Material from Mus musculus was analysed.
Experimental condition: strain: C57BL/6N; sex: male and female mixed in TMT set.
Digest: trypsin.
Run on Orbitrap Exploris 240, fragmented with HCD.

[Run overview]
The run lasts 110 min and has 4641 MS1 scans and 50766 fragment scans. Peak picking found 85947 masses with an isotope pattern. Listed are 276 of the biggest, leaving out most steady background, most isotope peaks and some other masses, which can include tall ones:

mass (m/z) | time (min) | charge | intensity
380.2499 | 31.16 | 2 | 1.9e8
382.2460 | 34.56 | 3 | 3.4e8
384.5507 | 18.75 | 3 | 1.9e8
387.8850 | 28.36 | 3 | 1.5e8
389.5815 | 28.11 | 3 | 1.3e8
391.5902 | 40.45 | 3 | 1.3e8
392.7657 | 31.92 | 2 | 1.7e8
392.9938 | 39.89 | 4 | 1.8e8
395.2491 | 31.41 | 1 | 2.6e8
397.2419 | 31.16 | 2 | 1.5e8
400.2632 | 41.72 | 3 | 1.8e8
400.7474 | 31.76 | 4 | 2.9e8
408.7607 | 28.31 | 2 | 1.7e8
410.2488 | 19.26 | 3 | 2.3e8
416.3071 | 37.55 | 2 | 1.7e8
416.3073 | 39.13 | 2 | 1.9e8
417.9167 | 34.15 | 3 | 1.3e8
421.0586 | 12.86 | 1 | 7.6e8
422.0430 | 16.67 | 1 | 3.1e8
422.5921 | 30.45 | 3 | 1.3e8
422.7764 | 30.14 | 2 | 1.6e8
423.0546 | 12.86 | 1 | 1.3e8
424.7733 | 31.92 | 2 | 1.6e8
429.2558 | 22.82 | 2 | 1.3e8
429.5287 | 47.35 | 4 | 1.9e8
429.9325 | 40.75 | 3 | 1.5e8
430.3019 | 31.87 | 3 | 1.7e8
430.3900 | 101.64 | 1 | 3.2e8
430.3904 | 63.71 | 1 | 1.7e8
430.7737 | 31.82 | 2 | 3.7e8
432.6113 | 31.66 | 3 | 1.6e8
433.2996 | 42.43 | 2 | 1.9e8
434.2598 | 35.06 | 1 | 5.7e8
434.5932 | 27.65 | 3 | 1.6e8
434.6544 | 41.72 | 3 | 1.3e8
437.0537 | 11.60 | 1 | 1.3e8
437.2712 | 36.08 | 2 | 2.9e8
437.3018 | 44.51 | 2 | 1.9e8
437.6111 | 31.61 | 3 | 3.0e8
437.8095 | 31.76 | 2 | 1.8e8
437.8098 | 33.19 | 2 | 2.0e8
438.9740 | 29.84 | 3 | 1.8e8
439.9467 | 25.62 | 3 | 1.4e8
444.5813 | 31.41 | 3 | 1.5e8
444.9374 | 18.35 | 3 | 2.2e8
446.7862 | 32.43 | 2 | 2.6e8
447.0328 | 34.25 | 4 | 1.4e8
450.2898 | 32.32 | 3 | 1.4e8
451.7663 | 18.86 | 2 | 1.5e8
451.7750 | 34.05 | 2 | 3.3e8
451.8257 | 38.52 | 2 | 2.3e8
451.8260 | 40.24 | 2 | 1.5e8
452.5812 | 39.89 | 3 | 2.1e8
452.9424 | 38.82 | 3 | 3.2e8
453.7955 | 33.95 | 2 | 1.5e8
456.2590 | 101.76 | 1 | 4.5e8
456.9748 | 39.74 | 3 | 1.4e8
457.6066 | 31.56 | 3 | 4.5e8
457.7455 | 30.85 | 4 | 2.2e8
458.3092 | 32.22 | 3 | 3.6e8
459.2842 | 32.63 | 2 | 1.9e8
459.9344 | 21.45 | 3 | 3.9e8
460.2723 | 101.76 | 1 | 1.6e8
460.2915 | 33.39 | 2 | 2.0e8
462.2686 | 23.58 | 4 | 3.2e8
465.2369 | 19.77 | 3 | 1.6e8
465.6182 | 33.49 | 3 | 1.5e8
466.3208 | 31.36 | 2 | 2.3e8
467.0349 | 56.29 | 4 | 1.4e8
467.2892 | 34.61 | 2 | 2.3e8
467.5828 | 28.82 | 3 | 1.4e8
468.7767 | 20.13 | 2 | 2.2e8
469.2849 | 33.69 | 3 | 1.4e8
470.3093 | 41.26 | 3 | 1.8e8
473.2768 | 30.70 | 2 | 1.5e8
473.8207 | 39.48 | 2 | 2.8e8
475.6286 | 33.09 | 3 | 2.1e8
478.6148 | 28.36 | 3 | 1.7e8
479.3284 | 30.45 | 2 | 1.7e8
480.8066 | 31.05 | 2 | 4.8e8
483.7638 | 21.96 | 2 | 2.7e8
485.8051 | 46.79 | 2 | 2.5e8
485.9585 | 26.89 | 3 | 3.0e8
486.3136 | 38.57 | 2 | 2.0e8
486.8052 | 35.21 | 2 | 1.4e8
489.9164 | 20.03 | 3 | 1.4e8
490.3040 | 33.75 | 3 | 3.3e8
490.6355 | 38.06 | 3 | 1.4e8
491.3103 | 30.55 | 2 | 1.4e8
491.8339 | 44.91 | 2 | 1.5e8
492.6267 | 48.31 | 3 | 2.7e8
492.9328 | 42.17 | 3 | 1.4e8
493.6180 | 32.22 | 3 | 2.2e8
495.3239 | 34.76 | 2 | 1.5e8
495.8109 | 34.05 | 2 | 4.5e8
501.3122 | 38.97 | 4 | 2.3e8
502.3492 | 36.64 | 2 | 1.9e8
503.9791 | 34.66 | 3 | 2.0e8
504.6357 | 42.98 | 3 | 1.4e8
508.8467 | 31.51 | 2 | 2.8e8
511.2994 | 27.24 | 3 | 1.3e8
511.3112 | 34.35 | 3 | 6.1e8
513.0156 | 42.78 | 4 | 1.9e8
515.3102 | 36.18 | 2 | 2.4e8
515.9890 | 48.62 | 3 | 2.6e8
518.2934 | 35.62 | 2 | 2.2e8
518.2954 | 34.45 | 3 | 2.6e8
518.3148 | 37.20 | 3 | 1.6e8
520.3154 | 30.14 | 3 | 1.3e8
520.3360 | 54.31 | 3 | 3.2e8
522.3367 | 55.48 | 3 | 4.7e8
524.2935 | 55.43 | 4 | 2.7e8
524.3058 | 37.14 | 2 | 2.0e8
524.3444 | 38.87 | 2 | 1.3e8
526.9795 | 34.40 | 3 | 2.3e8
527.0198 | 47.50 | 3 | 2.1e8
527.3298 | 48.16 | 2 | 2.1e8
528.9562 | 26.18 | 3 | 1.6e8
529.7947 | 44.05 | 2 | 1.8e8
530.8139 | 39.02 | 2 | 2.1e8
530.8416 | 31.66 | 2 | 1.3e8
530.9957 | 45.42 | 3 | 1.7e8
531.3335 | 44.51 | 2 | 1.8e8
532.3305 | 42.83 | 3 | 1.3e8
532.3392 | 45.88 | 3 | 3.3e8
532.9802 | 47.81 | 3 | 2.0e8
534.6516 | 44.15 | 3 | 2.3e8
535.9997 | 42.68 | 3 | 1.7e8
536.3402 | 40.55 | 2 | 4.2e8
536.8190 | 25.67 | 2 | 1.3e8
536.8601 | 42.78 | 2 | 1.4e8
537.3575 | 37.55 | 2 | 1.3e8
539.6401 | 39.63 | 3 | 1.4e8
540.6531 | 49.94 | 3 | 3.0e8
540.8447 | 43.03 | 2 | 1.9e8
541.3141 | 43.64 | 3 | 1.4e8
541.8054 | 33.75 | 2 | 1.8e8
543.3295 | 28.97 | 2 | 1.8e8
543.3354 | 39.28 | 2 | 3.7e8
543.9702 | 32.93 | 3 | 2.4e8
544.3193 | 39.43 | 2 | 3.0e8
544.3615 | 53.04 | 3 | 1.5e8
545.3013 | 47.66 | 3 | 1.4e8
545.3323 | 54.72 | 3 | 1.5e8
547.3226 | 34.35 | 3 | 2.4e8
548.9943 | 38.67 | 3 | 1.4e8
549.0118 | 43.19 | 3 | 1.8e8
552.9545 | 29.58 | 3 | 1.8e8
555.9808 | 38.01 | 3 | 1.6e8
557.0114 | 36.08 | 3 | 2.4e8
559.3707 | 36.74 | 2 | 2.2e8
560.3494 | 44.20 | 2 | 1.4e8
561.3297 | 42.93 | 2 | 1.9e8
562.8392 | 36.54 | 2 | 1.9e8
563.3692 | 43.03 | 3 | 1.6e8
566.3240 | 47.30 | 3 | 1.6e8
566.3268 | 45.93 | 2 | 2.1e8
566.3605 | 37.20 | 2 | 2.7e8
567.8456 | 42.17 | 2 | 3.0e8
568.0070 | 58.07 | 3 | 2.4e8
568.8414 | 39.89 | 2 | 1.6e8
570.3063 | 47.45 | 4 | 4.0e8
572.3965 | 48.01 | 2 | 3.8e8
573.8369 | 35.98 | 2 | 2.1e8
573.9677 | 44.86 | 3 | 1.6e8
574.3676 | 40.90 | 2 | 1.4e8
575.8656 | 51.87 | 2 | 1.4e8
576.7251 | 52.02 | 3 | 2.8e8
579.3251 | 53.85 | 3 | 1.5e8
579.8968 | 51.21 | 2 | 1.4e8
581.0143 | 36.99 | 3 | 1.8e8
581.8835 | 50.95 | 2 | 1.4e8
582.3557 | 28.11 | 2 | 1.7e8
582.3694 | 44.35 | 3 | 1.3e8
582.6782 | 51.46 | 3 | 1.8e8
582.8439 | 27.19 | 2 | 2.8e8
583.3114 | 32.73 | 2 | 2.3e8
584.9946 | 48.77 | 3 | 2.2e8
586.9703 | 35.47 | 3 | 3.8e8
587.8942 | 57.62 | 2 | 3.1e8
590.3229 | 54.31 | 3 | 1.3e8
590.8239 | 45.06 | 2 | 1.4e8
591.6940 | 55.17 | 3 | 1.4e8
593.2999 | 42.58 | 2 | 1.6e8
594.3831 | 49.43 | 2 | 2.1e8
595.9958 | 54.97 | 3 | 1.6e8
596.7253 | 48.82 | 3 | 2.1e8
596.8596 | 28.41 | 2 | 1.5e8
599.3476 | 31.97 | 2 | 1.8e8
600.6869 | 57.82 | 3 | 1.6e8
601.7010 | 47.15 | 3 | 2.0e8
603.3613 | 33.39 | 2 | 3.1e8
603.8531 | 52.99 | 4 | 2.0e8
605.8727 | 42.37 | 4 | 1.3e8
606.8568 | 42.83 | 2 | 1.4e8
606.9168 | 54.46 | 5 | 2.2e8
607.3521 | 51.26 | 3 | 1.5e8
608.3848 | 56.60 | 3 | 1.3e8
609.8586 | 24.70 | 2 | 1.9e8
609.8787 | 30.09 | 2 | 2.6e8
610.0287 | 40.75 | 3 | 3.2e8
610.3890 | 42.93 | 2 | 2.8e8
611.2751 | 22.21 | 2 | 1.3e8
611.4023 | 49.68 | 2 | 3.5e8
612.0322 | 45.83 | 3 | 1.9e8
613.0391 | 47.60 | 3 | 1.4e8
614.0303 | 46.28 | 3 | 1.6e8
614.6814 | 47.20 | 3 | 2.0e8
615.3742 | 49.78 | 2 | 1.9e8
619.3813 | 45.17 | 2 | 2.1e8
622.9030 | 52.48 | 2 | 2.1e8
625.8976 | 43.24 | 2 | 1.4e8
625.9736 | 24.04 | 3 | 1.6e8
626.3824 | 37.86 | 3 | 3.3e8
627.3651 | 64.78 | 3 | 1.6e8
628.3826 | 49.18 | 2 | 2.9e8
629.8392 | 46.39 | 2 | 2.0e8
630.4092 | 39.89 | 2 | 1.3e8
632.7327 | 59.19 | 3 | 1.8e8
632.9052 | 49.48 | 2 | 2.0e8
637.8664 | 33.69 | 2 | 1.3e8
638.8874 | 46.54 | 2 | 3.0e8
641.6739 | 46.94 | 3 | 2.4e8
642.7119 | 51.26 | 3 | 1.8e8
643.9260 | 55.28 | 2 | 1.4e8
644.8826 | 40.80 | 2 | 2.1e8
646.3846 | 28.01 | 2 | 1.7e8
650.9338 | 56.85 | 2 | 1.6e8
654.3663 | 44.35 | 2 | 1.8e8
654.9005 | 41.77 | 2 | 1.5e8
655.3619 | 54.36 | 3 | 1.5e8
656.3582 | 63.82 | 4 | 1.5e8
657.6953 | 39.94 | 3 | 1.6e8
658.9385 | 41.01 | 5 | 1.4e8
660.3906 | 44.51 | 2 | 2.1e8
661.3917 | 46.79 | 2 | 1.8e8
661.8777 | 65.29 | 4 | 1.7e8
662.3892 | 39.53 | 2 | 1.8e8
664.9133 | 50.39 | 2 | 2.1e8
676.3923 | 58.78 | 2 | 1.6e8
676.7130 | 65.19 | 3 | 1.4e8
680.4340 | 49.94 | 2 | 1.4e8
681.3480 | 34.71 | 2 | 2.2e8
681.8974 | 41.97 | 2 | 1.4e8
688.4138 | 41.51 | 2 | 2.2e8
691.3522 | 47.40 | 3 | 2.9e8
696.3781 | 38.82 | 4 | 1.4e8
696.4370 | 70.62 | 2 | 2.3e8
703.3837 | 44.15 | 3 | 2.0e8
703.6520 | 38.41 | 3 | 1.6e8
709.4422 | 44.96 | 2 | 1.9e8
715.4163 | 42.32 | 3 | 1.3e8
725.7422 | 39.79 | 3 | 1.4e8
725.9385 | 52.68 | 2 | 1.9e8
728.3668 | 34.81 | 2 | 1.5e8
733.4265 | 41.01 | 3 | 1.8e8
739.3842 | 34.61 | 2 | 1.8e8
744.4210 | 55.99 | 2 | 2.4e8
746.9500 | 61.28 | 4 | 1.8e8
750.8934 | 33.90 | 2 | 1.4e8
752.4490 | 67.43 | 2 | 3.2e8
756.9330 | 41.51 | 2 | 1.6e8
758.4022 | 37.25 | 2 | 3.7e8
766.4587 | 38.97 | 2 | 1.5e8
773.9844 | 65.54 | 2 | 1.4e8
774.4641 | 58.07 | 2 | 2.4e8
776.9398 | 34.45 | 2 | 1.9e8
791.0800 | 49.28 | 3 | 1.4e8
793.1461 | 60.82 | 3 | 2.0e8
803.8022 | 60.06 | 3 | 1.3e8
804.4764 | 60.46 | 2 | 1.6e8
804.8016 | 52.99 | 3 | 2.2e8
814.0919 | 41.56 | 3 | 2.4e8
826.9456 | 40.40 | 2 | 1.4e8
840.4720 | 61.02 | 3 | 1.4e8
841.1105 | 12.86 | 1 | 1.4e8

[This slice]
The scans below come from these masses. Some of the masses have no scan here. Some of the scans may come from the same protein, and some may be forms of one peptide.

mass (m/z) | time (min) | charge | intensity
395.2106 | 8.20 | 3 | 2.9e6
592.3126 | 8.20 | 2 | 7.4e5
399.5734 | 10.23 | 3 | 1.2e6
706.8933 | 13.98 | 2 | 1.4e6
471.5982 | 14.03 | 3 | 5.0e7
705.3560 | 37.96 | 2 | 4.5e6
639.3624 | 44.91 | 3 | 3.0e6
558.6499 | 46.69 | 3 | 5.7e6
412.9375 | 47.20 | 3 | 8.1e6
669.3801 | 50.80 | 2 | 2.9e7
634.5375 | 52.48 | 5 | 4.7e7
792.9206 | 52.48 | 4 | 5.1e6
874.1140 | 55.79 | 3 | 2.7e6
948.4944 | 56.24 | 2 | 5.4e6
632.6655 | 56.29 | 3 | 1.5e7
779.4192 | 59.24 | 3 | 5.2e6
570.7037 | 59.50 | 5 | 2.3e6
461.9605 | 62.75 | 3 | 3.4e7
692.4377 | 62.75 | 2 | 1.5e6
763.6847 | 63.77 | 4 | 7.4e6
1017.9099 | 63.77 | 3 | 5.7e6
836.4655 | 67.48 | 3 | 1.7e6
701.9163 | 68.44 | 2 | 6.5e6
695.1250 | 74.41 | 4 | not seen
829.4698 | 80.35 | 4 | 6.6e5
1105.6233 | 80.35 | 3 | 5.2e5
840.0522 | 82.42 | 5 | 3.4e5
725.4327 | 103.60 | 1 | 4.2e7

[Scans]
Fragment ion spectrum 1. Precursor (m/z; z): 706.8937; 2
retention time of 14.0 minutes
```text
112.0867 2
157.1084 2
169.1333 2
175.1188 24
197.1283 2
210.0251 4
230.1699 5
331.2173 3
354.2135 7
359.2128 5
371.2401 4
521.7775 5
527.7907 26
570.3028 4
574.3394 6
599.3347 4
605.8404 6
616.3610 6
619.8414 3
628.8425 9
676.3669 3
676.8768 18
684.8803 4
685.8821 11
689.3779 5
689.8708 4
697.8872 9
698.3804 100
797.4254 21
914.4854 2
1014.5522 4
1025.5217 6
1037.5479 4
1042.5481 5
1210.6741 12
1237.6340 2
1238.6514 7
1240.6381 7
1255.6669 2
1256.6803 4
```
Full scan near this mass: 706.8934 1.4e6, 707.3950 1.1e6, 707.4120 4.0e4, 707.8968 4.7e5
Candidate peptides:
1. [TMT6plex]-ETRPGSGQPVR (almost certain)
What each peak is: 112.0867 (imm(R-NH3)), 157.1084 (y1-H2O), 169.1333 (int. PV-CO), 175.1188 (y1), 197.1283 (int. PV), 230.1699 (cleaved tag), 331.2173 (a1), 354.2135 (y3-NH3), 359.2128 (b1), 371.2401 (y3), 521.7775 (b8++), 527.7907 (y10++), 570.3028 (b9++), 599.3347 (b3-NH3), 616.3610 (b3), 619.8414 (b10++), 697.8872 (parent-H2O++), 698.3804 (parent-NH3++), 797.4254 (y8), 914.4854 (b7), 1014.5522 (a8), 1025.5217 (b8-NH3), 1037.5479 (y10-NH3), 1042.5481 (b8)

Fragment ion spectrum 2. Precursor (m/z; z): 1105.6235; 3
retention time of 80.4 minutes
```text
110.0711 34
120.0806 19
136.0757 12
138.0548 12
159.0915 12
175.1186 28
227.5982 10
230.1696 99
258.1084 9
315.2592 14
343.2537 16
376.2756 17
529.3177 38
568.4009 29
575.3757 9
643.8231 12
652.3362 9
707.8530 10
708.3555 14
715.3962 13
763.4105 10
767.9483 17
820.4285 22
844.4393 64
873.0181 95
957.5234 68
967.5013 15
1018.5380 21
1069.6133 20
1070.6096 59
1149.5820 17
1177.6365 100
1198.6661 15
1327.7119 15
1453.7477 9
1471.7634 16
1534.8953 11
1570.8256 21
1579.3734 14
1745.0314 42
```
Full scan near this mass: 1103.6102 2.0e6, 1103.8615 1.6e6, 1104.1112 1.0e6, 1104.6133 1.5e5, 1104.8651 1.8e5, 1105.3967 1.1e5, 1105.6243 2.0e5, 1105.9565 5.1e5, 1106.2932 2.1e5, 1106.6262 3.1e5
Candidate peptides:
1. [TMT6plex]-IGEWELIQESGVPLK[TMT6plex]PLFGPGYTGIR (almost certain)
What each peak is: 120.0806 (imm(F)), 136.0757 (imm(Y)), 159.0915 (imm(W)), 175.1186 (y1), 230.1696 (cleaved tag), 258.1084 (int. QE), 315.2592 (a1), 343.2537 (b1), 529.3177 (b3), 568.4009 (int. PLK[TMT6plex]), 715.3962 (b4), 763.4105 (y7), 767.9483 (y12++), 820.4285 (y8), 844.4393 (b5), 873.0181 (y14++), 957.5234 (b6), 967.5013 (y9), 1069.6133 (b15++), 1070.6096 (b7), 1177.6365 (y11), 1198.6661 (b8), 1327.7119 (b9), 1453.7477 (b11-H2O), 1471.7634 (b11), 1534.8953 (y12), 1570.8256 (b12), 1745.0314 (y14)

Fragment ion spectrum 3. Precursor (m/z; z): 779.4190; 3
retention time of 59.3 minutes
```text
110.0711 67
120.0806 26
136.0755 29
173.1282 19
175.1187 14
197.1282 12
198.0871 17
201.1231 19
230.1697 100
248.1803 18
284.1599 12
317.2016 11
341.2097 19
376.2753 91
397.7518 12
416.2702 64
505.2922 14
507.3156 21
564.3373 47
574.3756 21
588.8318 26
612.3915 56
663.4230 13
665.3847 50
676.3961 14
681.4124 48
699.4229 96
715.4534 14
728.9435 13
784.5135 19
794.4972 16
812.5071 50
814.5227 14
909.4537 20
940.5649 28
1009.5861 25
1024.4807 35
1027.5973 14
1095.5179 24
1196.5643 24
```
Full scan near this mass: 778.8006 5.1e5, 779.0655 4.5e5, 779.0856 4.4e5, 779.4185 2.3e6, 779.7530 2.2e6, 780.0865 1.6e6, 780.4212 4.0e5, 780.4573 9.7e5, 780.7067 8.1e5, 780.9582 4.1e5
Candidate peptides:
1. [TMT6plex]-SVPVSLQSLTADEDTGMK[TMT6plex] (almost certain)
What each peak is: 173.1282 (int. SL-CO), 197.1282 (int. VP), 201.1231 (int. SL), 230.1697 (cleaved tag), 284.1599 (int. PVS), 317.2016 (b1), 376.2753 (y1), 416.2702 (b2), 507.3156 (y2), 564.3373 (y3), 612.3915 (b4), 665.3847 (y4), 681.4124 (b5-H2O), 699.4229 (b5), 784.5135 (a6), 794.4972 (b6-H2O), 812.5071 (b6), 909.4537 (y6), 940.5649 (b7), 1009.5861 (b8-H2O), 1024.4807 (y7), 1027.5973 (b8), 1095.5179 (y8), 1196.5643 (y9)

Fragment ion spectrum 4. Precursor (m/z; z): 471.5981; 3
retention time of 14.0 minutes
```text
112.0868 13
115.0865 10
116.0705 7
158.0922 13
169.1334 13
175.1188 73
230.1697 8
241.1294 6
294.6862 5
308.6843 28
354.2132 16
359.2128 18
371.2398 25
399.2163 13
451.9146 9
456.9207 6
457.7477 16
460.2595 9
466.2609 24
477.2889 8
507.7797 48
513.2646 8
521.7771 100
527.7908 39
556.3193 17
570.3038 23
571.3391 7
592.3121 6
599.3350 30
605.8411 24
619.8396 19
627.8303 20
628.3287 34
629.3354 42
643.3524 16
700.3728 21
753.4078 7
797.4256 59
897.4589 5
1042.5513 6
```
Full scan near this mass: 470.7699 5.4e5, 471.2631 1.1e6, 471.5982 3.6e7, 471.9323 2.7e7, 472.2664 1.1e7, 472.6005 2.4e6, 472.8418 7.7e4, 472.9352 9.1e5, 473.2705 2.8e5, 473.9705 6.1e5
The same neutral mass as scan 1, in a different charge state and at about the same time. Recurring here: that scan's b8, b8++, b9++, b10++, y1, y3, y8 and y10++.
Candidate peptides:
1. [TMT6plex]-ETRPGSGQPVR (almost certain)
What each peak is: 112.0868 (imm(R-NH3)), 158.0922 (y1-NH3), 175.1188 (y1), 230.1697 (cleaved tag), 308.6843 (b3++), 354.2132 (y3-NH3), 359.2128 (b1), 371.2398 (y3), 399.2163 (y8++), 457.7477 (b7++), 460.2595 (b2), 513.2646 (b8-NH3++), 521.7771 (b8++), 527.7908 (y10++), 556.3193 (y5), 570.3038 (b9++), 599.3350 (b3-NH3), 619.8396 (b10++), 643.3524 (y6), 700.3728 (y7), 753.4078 (b5-NH3), 797.4256 (y8), 897.4589 (b7-NH3), 1042.5513 (b8)

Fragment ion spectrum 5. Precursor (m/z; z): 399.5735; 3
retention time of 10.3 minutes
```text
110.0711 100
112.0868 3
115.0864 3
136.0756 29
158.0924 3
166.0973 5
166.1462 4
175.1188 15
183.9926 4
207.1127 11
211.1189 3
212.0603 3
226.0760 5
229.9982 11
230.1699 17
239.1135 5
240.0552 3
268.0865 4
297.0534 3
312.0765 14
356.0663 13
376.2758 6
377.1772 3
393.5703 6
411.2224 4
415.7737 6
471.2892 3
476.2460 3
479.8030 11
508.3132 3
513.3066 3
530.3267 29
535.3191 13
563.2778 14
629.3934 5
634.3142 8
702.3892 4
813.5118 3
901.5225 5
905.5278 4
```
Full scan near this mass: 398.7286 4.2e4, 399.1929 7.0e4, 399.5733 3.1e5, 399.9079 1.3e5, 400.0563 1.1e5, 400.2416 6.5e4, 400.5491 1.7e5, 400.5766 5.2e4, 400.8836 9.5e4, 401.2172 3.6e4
Candidate peptides:
1. HTQALNRK[TMT6plex] (highly likely)
What each peak is: 110.0711 (imm(H)), 112.0868 (imm(R-NH3)), 211.1189 (a2), 230.1699 (cleaved tag), 239.1135 (b2), 376.2758 (y1), 393.5703 (parent-H2O+++), 411.2224 (b7++), 415.7737 (y5++), 471.2892 (y6-NH3++), 479.8030 (y6++), 530.3267 (y7++), 629.3934 (y3-NH3), 813.5118 (y5-NH3)

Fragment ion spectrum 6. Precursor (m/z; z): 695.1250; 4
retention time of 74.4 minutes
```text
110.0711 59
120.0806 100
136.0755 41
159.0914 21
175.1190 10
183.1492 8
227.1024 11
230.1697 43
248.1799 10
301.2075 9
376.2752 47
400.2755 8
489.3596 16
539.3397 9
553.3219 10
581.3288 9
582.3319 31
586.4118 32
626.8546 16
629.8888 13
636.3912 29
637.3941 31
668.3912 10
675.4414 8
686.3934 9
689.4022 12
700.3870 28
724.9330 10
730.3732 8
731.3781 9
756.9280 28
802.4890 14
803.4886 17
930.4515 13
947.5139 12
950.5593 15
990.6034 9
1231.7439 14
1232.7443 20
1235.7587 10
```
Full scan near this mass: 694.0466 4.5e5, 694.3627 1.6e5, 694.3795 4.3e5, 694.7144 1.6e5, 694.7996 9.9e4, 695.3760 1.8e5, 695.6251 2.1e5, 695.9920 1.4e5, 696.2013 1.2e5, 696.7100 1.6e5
Candidate peptides:
1. [TMT6plex]-TVESAHVQLAWEHISDLASSVLR (about even)
2. [TMT6plex]-QC[Carbamidomethyl]GRMDEVEVLTENLRELK[TMT6plex] (less likely)
More than one peptide fits the precursor and some of the fragments.
What each peak is (best match): 110.0711 (imm(H)), 159.0914 (imm(W)), 175.1190 (y1), 230.1697 (cleaved tag), 947.5139 (y9)

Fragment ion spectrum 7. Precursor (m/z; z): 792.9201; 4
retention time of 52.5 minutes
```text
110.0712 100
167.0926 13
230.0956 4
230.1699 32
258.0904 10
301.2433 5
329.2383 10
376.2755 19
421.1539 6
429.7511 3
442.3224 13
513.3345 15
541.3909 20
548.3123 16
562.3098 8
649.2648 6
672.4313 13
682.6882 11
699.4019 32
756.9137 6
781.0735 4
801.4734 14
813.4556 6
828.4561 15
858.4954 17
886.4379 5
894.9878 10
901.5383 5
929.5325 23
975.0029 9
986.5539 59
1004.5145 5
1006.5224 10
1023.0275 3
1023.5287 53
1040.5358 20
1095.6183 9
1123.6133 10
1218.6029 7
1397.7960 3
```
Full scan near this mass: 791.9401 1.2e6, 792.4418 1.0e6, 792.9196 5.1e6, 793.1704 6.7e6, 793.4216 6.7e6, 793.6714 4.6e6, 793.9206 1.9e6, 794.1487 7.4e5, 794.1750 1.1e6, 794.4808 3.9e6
Candidate peptides:
1. [TMT6plex]-VLVMEGAGHPC[Carbamidomethyl]YLDK[TMT6plex]PDEWHK[TMT6plex] (almost certain)
What each peak is: 110.0712 (imm(H)), 230.0956 (int. PC[Carbamidomethyl]-CO), 230.1699 (cleaved tag), 258.0904 (int. PC[Carbamidomethyl]), 301.2433 (a1), 329.2383 (b1), 376.2755 (y1), 421.1539 (int. PC[Carbamidomethyl]Y), 442.3224 (b2), 513.3345 (y2), 541.3909 (b3), 562.3098 (b9++), 649.2648 (int. PC[Carbamidomethyl]YLD), 672.4313 (b4), 682.6882 (y12+++), 756.9137 (y8++), 781.0735 (b17+++), 801.4734 (b5), 813.4556 (y9++), 828.4561 (y4), 858.4954 (b6), 886.4379 (b14++), 894.9878 (y10++), 901.5383 (a7), 929.5325 (b7), 975.0029 (y11++), 986.5539 (b8), 1006.5224 (int. PC[Carbamidomethyl]YLDK[TMT6plex]), 1023.5287 (y12++), 1040.5358 (y6), 1095.6183 (a9), 1123.6133 (b9), 1397.7960 (y7)

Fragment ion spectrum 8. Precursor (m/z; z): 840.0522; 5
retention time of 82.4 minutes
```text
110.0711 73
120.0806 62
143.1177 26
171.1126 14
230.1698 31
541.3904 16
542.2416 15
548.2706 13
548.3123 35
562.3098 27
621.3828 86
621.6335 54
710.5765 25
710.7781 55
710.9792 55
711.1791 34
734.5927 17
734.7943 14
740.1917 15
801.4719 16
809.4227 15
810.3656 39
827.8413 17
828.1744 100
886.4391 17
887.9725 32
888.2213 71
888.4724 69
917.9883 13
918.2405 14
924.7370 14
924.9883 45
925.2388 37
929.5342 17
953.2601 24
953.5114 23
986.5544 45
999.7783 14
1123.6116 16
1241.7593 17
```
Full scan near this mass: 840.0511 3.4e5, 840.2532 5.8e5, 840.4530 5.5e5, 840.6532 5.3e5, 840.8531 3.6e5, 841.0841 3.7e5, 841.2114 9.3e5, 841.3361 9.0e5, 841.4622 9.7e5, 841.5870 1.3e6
Compared with scan 7, the neutral mass is about 1027.57 Da heavier. Shared peaks include that scan's b3, b5, b7, b8, b9, b9++ and b14++.
Candidate peptides:
1. [TMT6plex]-VLVMEGAGHPC[Carbamidomethyl]YLDK[TMT6plex]PDEWHK[TMT6plex]GLLDFLQGLA (about even)
What each peak is: 110.0711 (imm(H)), 120.0806 (imm(F)), 230.1698 (cleaved tag), 541.3904 (b3), 562.3098 (b9++), 801.4719 (b5), 886.4391 (b14++), 929.5342 (b7), 986.5544 (b8), 1123.6116 (b9)

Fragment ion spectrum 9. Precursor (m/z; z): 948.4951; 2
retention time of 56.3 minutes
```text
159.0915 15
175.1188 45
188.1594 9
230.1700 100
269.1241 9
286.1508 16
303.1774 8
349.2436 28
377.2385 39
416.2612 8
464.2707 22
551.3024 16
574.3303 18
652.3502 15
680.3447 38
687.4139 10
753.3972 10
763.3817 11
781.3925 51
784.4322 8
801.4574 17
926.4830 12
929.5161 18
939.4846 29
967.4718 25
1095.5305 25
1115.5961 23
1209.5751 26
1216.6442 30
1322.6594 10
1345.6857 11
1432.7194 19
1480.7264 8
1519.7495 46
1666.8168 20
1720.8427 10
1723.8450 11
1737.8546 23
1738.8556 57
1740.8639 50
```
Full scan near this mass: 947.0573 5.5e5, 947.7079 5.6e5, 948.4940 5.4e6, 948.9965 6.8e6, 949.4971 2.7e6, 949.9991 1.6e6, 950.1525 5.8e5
Candidate peptides:
1. [TMT6plex]-FSSETWQNLGTLQR (almost certain)
What each peak is: 159.0915 (imm(W)), 175.1188 (y1), 230.1700 (cleaved tag), 286.1508 (y2-NH3), 303.1774 (y2), 349.2436 (a1), 377.2385 (b1), 416.2612 (y3), 464.2707 (b2), 551.3024 (b3), 574.3303 (y5), 652.3502 (a4), 680.3447 (b4), 687.4139 (y6), 753.3972 (a5), 763.3817 (b5-H2O), 781.3925 (b5), 784.4322 (y7-NH3), 801.4574 (y7), 929.5161 (y8), 939.4846 (parent-H2O++), 967.4718 (b6), 1095.5305 (b7), 1115.5961 (y9), 1209.5751 (b8), 1216.6442 (y10), 1322.6594 (b9), 1345.6857 (y11), 1432.7194 (y12), 1480.7264 (b11), 1519.7495 (y13)

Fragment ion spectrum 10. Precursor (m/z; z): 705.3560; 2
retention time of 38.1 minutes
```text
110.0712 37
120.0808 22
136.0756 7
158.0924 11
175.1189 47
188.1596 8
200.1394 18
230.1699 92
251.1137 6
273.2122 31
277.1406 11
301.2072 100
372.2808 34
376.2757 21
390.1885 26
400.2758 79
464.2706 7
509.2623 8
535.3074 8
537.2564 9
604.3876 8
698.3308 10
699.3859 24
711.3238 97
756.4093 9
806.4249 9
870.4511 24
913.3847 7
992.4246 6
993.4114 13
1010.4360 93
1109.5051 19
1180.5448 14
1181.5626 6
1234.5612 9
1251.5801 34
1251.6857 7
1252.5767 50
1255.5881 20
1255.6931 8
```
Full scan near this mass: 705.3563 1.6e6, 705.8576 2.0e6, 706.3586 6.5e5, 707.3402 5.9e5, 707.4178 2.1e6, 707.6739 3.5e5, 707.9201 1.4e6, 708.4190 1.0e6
Candidate peptides:
1. [TMT6plex]-AVPSDGNFSMR (almost certain)
What each peak is: 120.0808 (imm(F)), 158.0924 (y1-NH3), 175.1189 (y1), 230.1699 (cleaved tag), 273.2122 (a1), 301.2072 (b1), 372.2808 (a2), 400.2758 (b2), 699.3859 (b5), 711.3238 (y6), 756.4093 (b6), 870.4511 (b7), 913.3847 (y8), 992.4246 (y9-H2O), 993.4114 (y9-NH3), 1010.4360 (y9), 1109.5051 (y10)

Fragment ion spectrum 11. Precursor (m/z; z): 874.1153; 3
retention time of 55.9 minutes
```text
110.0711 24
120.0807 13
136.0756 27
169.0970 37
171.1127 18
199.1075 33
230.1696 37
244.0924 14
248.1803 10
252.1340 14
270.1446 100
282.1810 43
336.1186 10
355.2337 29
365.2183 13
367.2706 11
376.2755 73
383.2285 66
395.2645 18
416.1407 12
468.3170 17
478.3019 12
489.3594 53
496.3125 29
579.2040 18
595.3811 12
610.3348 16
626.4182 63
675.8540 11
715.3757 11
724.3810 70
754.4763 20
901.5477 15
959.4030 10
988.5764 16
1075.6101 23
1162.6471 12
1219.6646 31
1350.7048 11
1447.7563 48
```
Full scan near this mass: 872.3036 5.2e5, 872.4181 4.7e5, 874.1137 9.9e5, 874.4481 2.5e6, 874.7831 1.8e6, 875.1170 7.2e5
Candidate peptides:
1. TPALIVYGDQDPMGSSSFQHLK[TMT6plex] (almost certain)
What each peak is: 110.0711 (imm(H)), 120.0807 (imm(F)), 136.0756 (imm(Y)), 169.0970 (int. PA), 171.1127 (a2), 199.1075 (b2), 230.1696 (cleaved tag), 244.0924 (int. DQ), 252.1340 (b3-H2O), 270.1446 (b3), 282.1810 (int. PAL), 336.1186 (int. YGD), 355.2337 (a4), 365.2183 (b4-H2O), 376.2755 (y1), 383.2285 (b4), 395.2645 (int. PALI), 416.1407 (int. GDQD), 468.3170 (a5), 478.3019 (b5-H2O), 489.3594 (y2), 496.3125 (b5), 595.3811 (b6), 610.3348 (y9++), 626.4182 (y3), 675.8540 (y10++), 715.3757 (y11-H2O++), 724.3810 (y11++), 754.4763 (y4), 901.5477 (y5), 988.5764 (y6), 1075.6101 (y7), 1162.6471 (y8), 1219.6646 (y9), 1350.7048 (y10), 1447.7563 (y11)

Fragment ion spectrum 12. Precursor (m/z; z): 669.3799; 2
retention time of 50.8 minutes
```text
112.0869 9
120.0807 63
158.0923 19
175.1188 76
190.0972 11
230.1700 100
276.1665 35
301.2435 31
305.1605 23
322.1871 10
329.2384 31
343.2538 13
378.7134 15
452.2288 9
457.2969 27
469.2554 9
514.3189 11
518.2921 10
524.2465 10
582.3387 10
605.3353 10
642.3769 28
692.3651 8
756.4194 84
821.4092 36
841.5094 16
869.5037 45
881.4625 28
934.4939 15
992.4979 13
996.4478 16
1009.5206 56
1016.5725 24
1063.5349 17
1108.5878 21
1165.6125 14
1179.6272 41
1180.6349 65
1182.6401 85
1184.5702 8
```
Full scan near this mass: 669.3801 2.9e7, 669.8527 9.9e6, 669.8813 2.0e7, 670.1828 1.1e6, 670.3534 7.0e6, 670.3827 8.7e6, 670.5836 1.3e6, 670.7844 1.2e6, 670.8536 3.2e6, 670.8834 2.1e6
Candidate peptides:
1. [TMT6plex]-VQGQNLFFR (almost certain)
What each peak is: 112.0869 (imm(R-NH3)), 120.0807 (imm(F)), 158.0923 (y1-NH3), 175.1188 (y1), 230.1700 (cleaved tag), 301.2435 (a1), 305.1605 (y2-NH3), 322.1871 (y2), 329.2384 (b1), 452.2288 (y3-NH3), 457.2969 (b2), 469.2554 (y3), 514.3189 (b3), 582.3387 (y4), 642.3769 (b4), 756.4194 (b5), 841.5094 (a6), 869.5037 (b6), 881.4625 (y7), 992.4979 (y8-NH3), 1009.5206 (y8), 1016.5725 (b7)
Further peaks fit a co-eluting peptide: [TMT6plex]-LMMSELETR (2+), giving 276.1665 (y2), 518.2921 (y4), 605.3353 (b3), 692.3651 (b4), 821.4092 (b5), 934.4939 (b6), 996.4478 (y8), 1063.5349 (b7)

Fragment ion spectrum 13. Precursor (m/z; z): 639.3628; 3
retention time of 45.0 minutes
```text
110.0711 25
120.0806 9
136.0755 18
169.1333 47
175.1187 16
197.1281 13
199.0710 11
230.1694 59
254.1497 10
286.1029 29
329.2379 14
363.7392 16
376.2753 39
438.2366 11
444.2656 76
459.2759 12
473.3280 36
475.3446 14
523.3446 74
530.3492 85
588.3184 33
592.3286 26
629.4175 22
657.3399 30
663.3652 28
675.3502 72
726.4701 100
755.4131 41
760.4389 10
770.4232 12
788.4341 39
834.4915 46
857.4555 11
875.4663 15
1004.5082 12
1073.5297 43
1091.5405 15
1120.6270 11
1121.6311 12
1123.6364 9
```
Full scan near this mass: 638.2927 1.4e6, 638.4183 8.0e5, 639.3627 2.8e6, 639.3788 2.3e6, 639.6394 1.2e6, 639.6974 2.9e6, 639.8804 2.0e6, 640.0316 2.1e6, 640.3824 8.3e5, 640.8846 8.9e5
Candidate peptides:
1. [TMT6plex]-SAAESISESVPVGPK[TMT6plex] (almost certain)
What each peak is: 169.1333 (int. VP-CO), 197.1281 (int. VP), 230.1694 (cleaved tag), 254.1497 (int. PVG), 363.7392 (y5++), 376.2753 (y1), 459.2759 (b3), 473.3280 (y2), 530.3492 (y3), 588.3184 (b4), 629.4175 (y4), 657.3399 (b5-H2O), 675.3502 (b5), 726.4701 (y5), 760.4389 (a6), 770.4232 (b6-H2O), 788.4341 (b6), 857.4555 (b7-H2O), 875.4663 (b7), 1004.5082 (b8), 1073.5297 (b9-H2O), 1091.5405 (b9)

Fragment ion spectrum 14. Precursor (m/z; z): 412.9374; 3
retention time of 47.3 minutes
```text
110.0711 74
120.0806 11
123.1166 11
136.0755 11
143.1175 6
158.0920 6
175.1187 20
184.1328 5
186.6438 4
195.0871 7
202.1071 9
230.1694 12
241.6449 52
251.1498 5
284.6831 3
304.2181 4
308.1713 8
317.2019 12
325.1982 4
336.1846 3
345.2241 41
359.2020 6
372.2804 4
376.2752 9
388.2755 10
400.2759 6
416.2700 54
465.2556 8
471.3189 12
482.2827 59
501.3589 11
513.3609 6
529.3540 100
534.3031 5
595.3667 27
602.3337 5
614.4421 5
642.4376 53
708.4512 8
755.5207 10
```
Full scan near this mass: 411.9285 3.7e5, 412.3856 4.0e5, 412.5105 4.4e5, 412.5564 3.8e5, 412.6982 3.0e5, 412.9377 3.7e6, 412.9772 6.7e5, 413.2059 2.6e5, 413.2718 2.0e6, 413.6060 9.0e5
Candidate peptides:
1. [TMT6plex]-SVLLLHGIR (almost certain)
What each peak is: 110.0711 (imm(H)), 158.0920 (y1-NH3), 175.1187 (y1), 195.0871 (int. HG), 230.1694 (cleaved tag), 241.6449 (y4++), 251.1498 (int. LH), 308.1713 (int. LHG), 317.2019 (b1), 345.2241 (y3), 388.2755 (a2), 416.2700 (b2), 465.2556 (y4-NH3), 482.2827 (y4), 501.3589 (a3), 529.3540 (b3), 595.3667 (y5), 614.4421 (a4), 642.4376 (b4), 708.4512 (y6), 755.5207 (b5)

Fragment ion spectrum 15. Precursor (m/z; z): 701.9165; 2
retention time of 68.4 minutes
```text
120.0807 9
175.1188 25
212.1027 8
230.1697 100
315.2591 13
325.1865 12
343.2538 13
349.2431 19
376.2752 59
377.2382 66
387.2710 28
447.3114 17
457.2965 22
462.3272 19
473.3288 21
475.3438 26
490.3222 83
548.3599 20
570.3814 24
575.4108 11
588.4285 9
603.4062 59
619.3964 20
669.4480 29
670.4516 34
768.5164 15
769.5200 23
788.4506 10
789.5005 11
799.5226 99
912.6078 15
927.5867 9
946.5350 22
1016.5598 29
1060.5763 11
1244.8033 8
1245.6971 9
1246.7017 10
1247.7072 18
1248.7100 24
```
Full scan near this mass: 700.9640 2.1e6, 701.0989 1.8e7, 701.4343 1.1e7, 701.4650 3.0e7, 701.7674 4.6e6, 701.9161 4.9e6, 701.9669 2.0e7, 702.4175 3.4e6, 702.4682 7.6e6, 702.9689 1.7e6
Candidate peptides:
1. [TMT6plex]-LNPSFLDLVR (almost certain)
What each peak is: 120.0807 (imm(F)), 175.1188 (y1), 230.1697 (cleaved tag), 315.2591 (a1), 343.2538 (b1), 387.2710 (y3), 457.2965 (b2), 788.4506 (b5), 946.5350 (y8), 1016.5598 (b7), 1060.5763 (y9)
Further peaks fit a co-eluting peptide: [TMT6plex]-GLVAVVTGGASGLGLATAK[TMT6plex] (3+), giving 376.2752 (y1), 447.3114 (y2), 548.3599 (y3), 570.3814 (b4), 619.3964 (y4), 669.4480 (b5), 768.5164 (b6), 789.5005 (y6)

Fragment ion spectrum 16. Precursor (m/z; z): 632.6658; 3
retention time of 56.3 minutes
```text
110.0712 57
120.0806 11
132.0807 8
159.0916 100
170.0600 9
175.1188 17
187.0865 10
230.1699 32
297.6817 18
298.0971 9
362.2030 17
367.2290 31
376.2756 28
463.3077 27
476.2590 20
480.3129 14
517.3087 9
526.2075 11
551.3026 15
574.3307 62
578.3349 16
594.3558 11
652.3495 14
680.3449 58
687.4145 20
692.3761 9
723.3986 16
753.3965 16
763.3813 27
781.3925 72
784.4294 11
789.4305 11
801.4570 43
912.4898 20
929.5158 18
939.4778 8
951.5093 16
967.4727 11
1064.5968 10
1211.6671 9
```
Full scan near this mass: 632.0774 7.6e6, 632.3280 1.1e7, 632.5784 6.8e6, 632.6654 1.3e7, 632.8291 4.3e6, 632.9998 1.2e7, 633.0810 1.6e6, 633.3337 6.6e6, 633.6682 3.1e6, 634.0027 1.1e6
Same neutral mass as scan 9, at another charge and at about the same time. Shared peaks include that scan's b4, b5, b6, y1, y5, y6, y7 and y8.
Candidate peptides:
1. [TMT6plex]-FSSETWQNLGTLQR (almost certain)
What each peak is: 120.0806 (imm(F)), 159.0916 (imm(W)), 175.1188 (y1), 230.1699 (cleaved tag), 517.3087 (y4), 551.3026 (b3), 574.3307 (y5), 652.3495 (a4), 680.3449 (b4), 687.4145 (y6), 753.3965 (a5), 763.3813 (b5-H2O), 781.3925 (b5), 784.4294 (y7-NH3), 801.4570 (y7), 912.4898 (y8-NH3), 929.5158 (y8), 939.4778 (a6), 967.4727 (b6)
Further peaks fit a co-eluting peptide: [TMT6plex]-HLNEIDLFHC[Carbamidomethyl]IDPNDSK[TMT6plex] (4+), giving 376.2756 (y1), 463.3077 (y2), 480.3129 (b2), 578.3349 (y3), 594.3558 (b3), 692.3761 (y4), 723.3986 (b4), 789.4305 (y5), 951.5093 (b6), 1064.5968 (b7), 1211.6671 (b8)

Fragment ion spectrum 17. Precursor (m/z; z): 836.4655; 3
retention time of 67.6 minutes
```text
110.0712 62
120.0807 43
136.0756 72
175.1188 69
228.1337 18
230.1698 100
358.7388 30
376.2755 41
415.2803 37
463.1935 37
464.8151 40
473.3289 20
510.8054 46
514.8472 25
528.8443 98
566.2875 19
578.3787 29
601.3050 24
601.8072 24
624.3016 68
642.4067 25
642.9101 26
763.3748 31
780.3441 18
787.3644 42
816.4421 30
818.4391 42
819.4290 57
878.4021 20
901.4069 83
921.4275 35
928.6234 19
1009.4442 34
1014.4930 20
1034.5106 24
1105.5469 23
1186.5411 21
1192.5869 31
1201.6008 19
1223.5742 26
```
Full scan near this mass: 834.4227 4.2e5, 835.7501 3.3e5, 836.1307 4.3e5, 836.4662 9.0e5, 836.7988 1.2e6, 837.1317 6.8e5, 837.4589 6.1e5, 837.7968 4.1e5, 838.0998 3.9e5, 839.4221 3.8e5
Candidate peptides:
1. [TMT6plex]-K[TMT6plex]ELVQVQTLMDNMTLER picked at isotope +1 (almost certain)
What each peak is: 175.1188 (y1), 230.1698 (cleaved tag), 358.7388 (b2++), 415.2803 (b3++), 464.8151 (b4++), 528.8443 (b5++), 578.3787 (b6++), 642.4067 (b7++), 642.9101 (b7++ iso1), 763.3748 (y6), 878.4021 (y7), 928.6234 (b4), 1009.4442 (y8), 1223.5742 (y10)

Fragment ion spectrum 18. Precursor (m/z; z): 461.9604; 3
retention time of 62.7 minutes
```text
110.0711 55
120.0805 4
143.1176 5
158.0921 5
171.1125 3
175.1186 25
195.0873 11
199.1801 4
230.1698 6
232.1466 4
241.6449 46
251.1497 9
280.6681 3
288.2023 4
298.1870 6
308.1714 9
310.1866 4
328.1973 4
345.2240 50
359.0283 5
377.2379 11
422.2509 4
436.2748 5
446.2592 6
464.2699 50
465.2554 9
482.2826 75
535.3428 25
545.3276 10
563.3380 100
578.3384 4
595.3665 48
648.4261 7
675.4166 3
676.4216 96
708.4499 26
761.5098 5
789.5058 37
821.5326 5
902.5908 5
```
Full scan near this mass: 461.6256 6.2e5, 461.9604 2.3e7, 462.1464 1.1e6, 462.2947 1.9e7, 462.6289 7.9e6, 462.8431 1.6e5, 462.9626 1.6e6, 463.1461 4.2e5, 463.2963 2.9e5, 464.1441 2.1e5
Compared with scan 14, this peptide measures about 147.07 Da heavier. The peaks in common include that scan's y1, y3, y4, y4++, y5 and y6. Moved by the same mass: that scan's b1 to 464.2699 (b2 here), b2 to 563.3380 (b3 here), b3 to 676.4216 (b4 here), b4 to 789.5058 (b5 here), b5 to 902.5908 (b6 here).
Candidate peptides:
1. [TMT6plex]-FSVLLLHGIR (almost certain)
What each peak is: 110.0711 (imm(H)), 120.0805 (imm(F)), 143.1176 (int. GI-CO), 158.0921 (y1-NH3), 171.1125 (int. GI), 175.1186 (y1), 195.0873 (int. HG), 230.1698 (cleaved tag), 241.6449 (y4++), 251.1497 (int. LH), 288.2023 (y2), 298.1870 (y5++), 308.1714 (int. LHG), 328.1973 (y3-NH3), 345.2240 (y3), 377.2379 (b1), 436.2748 (a2), 446.2592 (b2-H2O), 464.2699 (b2), 465.2554 (y4-NH3), 482.2826 (y4), 535.3428 (a3), 545.3276 (b3-H2O), 563.3380 (b3), 578.3384 (y5-NH3), 595.3665 (y5), 648.4261 (a4), 676.4216 (b4), 708.4499 (y6), 761.5098 (a5), 789.5058 (b5), 821.5326 (y7), 902.5908 (b6)

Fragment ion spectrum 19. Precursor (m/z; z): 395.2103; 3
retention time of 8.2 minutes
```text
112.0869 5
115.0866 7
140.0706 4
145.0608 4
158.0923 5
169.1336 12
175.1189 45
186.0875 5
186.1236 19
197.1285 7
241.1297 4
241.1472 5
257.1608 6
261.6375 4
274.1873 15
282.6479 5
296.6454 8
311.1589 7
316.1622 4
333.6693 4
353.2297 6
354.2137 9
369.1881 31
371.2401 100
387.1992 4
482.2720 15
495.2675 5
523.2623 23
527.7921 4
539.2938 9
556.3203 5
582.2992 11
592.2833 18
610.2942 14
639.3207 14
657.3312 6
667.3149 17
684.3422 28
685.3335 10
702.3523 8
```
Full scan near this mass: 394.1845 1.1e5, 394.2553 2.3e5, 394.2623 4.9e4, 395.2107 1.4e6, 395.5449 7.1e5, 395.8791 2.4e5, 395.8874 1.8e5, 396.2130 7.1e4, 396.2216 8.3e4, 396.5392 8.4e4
Compared with scan 4, the neutral mass is about 229.16 Da lighter. Shared peaks include that scan's y1, y3, y5 and y10++.
Candidate peptides:
1. ETRPGSGQPVR (almost certain)
What each peak is: 112.0869 (imm(R-NH3)), 145.0608 (int. GS), 158.0923 (y1-NH3), 169.1336 (int. PV-CO), 175.1189 (y1), 186.0875 (int. GQ), 186.1236 (y3++), 197.1285 (int. PV), 257.1608 (y2-NH3), 274.1873 (y2), 353.2297 (y3-H2O), 354.2137 (y3-NH3), 369.1881 (b3-H2O), 371.2401 (y3), 387.1992 (b3), 482.2720 (y4-NH3), 523.2623 (b5-H2O), 527.7921 (y10++), 539.2938 (y5-NH3), 556.3203 (y5), 610.2942 (b6-H2O), 667.3149 (b7-H2O)

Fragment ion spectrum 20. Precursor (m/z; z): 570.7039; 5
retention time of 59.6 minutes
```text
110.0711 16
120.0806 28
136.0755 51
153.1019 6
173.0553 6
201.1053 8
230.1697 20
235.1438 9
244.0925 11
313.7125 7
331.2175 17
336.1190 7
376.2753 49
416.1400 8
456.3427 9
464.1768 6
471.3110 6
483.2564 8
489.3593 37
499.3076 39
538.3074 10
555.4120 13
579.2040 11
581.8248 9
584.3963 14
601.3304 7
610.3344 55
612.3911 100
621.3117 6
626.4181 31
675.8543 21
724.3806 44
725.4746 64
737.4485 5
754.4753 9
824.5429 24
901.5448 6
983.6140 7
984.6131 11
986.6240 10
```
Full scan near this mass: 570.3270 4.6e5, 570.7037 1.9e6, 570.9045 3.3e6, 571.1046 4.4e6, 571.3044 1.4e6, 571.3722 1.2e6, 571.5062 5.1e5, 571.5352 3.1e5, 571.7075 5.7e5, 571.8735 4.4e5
Against scan 11, the neutral mass is about 229.16 Da heavier. Recurring here: that scan's y1, y2, y3, y4, y5, y9++, y10++ and y11++. Shifted by that mass: scan 11's b3 to 499.3076, b4 to 612.3911, b5 to 725.4746, b6 to 824.5429.
Candidate peptides:
1. [TMT6plex]-TPALIVYGDQDPMGSSSFQHLK[TMT6plex] (almost certain)
What each peak is: 110.0711 (imm(H)), 120.0806 (imm(F)), 136.0755 (imm(Y)), 173.0553 (int. GD), 230.1697 (cleaved tag), 244.0925 (int. DQ), 313.7125 (y3++), 331.2175 (b1), 336.1190 (int. YGD), 376.2753 (y1), 416.1400 (int. GDQD), 464.1768 (int. YGDQ), 471.3110 (a3), 483.2564 (y11+++), 489.3593 (y2), 499.3076 (b3), 538.3074 (y7++), 581.8248 (y8++), 584.3963 (a4), 601.3304 (y9-H2O++), 610.3344 (y9++), 612.3911 (b4), 626.4181 (y3), 675.8543 (y10++), 724.3806 (y11++), 725.4746 (b5), 737.4485 (y4-NH3), 754.4753 (y4), 824.5429 (b6), 901.5448 (y5)

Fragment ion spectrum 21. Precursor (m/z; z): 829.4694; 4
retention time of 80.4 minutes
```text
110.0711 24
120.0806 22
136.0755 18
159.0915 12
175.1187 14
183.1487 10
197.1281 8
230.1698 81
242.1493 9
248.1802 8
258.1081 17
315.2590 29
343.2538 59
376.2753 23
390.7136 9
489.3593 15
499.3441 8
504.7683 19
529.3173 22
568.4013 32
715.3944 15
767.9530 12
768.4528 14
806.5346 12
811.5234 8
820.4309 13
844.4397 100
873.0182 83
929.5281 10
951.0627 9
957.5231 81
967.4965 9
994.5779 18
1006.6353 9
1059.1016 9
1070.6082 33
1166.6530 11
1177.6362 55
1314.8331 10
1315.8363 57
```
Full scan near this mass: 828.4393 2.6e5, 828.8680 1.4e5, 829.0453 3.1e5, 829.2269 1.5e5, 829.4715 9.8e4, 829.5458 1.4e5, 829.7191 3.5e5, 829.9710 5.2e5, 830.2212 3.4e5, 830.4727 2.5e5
The same neutral mass as scan 2, at another charge and at about the same time. Shared peaks include scan 2's b6, b7, y1, y8, y9, y11, y12++ and y14++.
Candidate peptides:
1. [TMT6plex]-IGEWELIQESGVPLK[TMT6plex]PLFGPGYTGIR (almost certain)
What each peak is: 120.0806 (imm(F)), 136.0755 (imm(Y)), 159.0915 (imm(W)), 175.1187 (y1), 197.1281 (int. VP), 230.1698 (cleaved tag), 242.1493 (int. IQ), 258.1081 (int. QE), 315.2590 (a1), 343.2538 (b1), 529.3173 (b3), 568.4013 (int. PLK[TMT6plex]), 715.3944 (b4), 767.9530 (y12++), 768.4528 (y12++ iso1), 820.4309 (y8), 844.4397 (b5), 873.0182 (y14++), 929.5281 (a6), 951.0627 (y16++), 957.5231 (b6), 967.4965 (y9), 994.5779 (y17++), 1059.1016 (y18++), 1070.6082 (b7), 1177.6362 (y11)

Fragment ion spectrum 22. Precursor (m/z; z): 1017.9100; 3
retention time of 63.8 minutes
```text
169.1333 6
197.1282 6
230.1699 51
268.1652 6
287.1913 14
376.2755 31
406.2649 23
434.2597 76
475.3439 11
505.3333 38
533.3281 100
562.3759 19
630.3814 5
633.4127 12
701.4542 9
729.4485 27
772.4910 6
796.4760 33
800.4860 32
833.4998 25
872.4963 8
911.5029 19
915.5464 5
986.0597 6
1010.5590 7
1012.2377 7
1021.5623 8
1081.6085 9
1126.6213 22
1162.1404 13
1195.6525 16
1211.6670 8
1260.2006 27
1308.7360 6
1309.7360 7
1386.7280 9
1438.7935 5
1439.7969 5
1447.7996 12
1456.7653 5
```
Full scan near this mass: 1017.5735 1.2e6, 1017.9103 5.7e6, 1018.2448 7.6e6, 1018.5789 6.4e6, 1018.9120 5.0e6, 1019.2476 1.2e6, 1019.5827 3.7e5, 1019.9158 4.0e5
Candidate peptides:
1. [TMT6plex]-GFVPVAPIC[Carbamidomethyl]TDK[TMT6plex]INAVDYASVK[TMT6plex] (almost certain)
What each peak is: 169.1333 (int. VP-CO), 197.1282 (int. VP), 230.1699 (cleaved tag), 268.1652 (int. PVA), 287.1913 (b1), 376.2755 (y1), 406.2649 (a2), 434.2597 (b2), 475.3439 (y2), 505.3333 (a3), 533.3281 (b3), 562.3759 (y3), 630.3814 (b4), 633.4127 (y4), 701.4542 (a5), 729.4485 (b5), 772.4910 (a6), 796.4760 (y5), 800.4860 (b6), 833.4998 (y11++), 872.4963 (b12++), 911.5029 (y6), 986.0597 (b14++), 1012.2377 (parent-NH3+++), 1081.6085 (y8), 1126.6213 (y16++), 1162.1404 (y17++), 1195.6525 (y9), 1211.6670 (y18++), 1260.2006 (y19++), 1308.7360 (y10), 1309.7360 (y20++), 1386.7280 (b11)

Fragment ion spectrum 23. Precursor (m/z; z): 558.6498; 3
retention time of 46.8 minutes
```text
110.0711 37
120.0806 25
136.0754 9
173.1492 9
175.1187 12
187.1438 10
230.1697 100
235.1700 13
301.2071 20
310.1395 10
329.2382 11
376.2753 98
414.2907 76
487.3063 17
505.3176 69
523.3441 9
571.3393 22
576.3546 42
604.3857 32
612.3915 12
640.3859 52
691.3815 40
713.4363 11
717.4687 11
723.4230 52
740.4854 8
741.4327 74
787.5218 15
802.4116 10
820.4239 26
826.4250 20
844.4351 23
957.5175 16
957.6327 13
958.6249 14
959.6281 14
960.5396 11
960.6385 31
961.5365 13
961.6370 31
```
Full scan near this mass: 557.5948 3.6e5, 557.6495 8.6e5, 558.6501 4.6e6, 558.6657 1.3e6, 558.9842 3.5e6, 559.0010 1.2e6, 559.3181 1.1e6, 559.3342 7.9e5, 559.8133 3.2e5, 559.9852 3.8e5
Candidate peptides:
1. [TMT6plex]-ALPETIEDAEK[TMT6plex] (almost certain)
What each peak is: 230.1697 (cleaved tag), 301.2071 (b1), 376.2753 (y1), 414.2907 (b2), 487.3063 (y2-H2O), 505.3176 (y2), 576.3546 (y3), 612.3915 (a4), 640.3859 (b4), 691.3815 (y4), 713.4363 (a5), 723.4230 (b5-H2O), 741.4327 (b5), 802.4116 (y5-H2O), 820.4239 (y5)

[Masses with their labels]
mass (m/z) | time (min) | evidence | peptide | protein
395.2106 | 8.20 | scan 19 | ETRPGSGQPVR | Abhd14b
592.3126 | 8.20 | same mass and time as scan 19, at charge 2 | ETRPGSGQPVR | Abhd14b
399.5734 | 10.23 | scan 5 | HTQALNRK[TMT6plex] | Eea1
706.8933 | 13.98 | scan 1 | [TMT6plex]-ETRPGSGQPVR | Abhd14b
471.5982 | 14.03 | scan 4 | [TMT6plex]-ETRPGSGQPVR | Abhd14b
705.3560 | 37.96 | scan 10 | [TMT6plex]-AVPSDGNFSMR | Ddc
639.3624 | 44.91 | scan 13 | [TMT6plex]-SAAESISESVPVGPK[TMT6plex] | Usp5
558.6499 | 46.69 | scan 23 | [TMT6plex]-ALPETIEDAEK[TMT6plex] | Slc22a2
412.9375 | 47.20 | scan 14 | [TMT6plex]-SVLLLHGIR | Abhd14b
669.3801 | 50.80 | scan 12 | [TMT6plex]-VQGQNLFFR | Abhd14b
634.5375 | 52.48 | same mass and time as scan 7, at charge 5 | [TMT6plex]-VLVMEGAGHPC[Carbamidomethyl]YLDK[TMT6plex]PDEWHK[TMT6plex] | Abhd14b
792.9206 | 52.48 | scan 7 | [TMT6plex]-VLVMEGAGHPC[Carbamidomethyl]YLDK[TMT6plex]PDEWHK[TMT6plex] | Abhd14b
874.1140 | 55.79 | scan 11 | TPALIVYGDQDPMGSSSFQHLK[TMT6plex] | Abhd14b
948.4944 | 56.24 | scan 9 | [TMT6plex]-FSSETWQNLGTLQR | Abhd14b
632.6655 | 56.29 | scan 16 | [TMT6plex]-FSSETWQNLGTLQR | Abhd14b
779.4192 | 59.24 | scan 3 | [TMT6plex]-SVPVSLQSLTADEDTGMK[TMT6plex] | Slc22a2
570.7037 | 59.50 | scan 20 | [TMT6plex]-TPALIVYGDQDPMGSSSFQHLK[TMT6plex] | Abhd14b
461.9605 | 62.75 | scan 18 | [TMT6plex]-FSVLLLHGIR | Abhd14b
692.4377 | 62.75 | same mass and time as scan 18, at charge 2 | [TMT6plex]-FSVLLLHGIR | Abhd14b
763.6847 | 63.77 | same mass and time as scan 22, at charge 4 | [TMT6plex]-GFVPVAPIC[Carbamidomethyl]TDK[TMT6plex]INAVDYASVK[TMT6plex] | Abhd14b
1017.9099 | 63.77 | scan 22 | [TMT6plex]-GFVPVAPIC[Carbamidomethyl]TDK[TMT6plex]INAVDYASVK[TMT6plex] | Abhd14b
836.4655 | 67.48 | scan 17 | [TMT6plex]-K[TMT6plex]ELVQVQTLMDNMTLER picked at isotope +1 | Eea1
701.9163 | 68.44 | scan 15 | [TMT6plex]-LNPSFLDLVR | Slc22a2
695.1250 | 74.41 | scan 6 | [TMT6plex]-TVESAHVQLAWEHISDLASSVLR (uncertain) | Ddc, if the peptide is right
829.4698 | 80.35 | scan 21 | [TMT6plex]-IGEWELIQESGVPLK[TMT6plex]PLFGPGYTGIR | Usp5
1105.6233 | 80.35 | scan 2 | [TMT6plex]-IGEWELIQESGVPLK[TMT6plex]PLFGPGYTGIR | Usp5
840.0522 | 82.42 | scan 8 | [TMT6plex]-VLVMEGAGHPC[Carbamidomethyl]YLDK[TMT6plex]PDEWHK[TMT6plex]GLLDFLQGLA (uncertain) | Abhd14b, if the peptide is right
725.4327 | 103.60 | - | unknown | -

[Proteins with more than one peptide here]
- Scans 1, 4, 7, 9, 11, 12, 14, 16, 18, 19, 20 and 22: 8 peptides of Putative protein-lysine deacylase ABHD14B (Abhd14b, Q8VCR7). These scans cover residues 13-56, 130-173 and 180-200 of its 210 residues. Scan 8 may belong here too.
- Scans 2, 13 and 21: 2 peptides of Ubiquitin carboxyl-terminal hydrolase 5 (Usp5, P56399). These scans cover residues 304-329 and 779-793 of its 858 residues.
- Scans 3, 15 and 23: 3 peptides of Solute carrier family 22 member 2 (Slc22a2, O70577). These scans cover residues 313-340 and 521-531 of its 553 residues.
- Scans 5 and 17: 2 peptides of Early endosome antigen 1 (Eea1, Q8BL66). These scans cover residues 228-244 and 1341-1348 of its 1411 residues.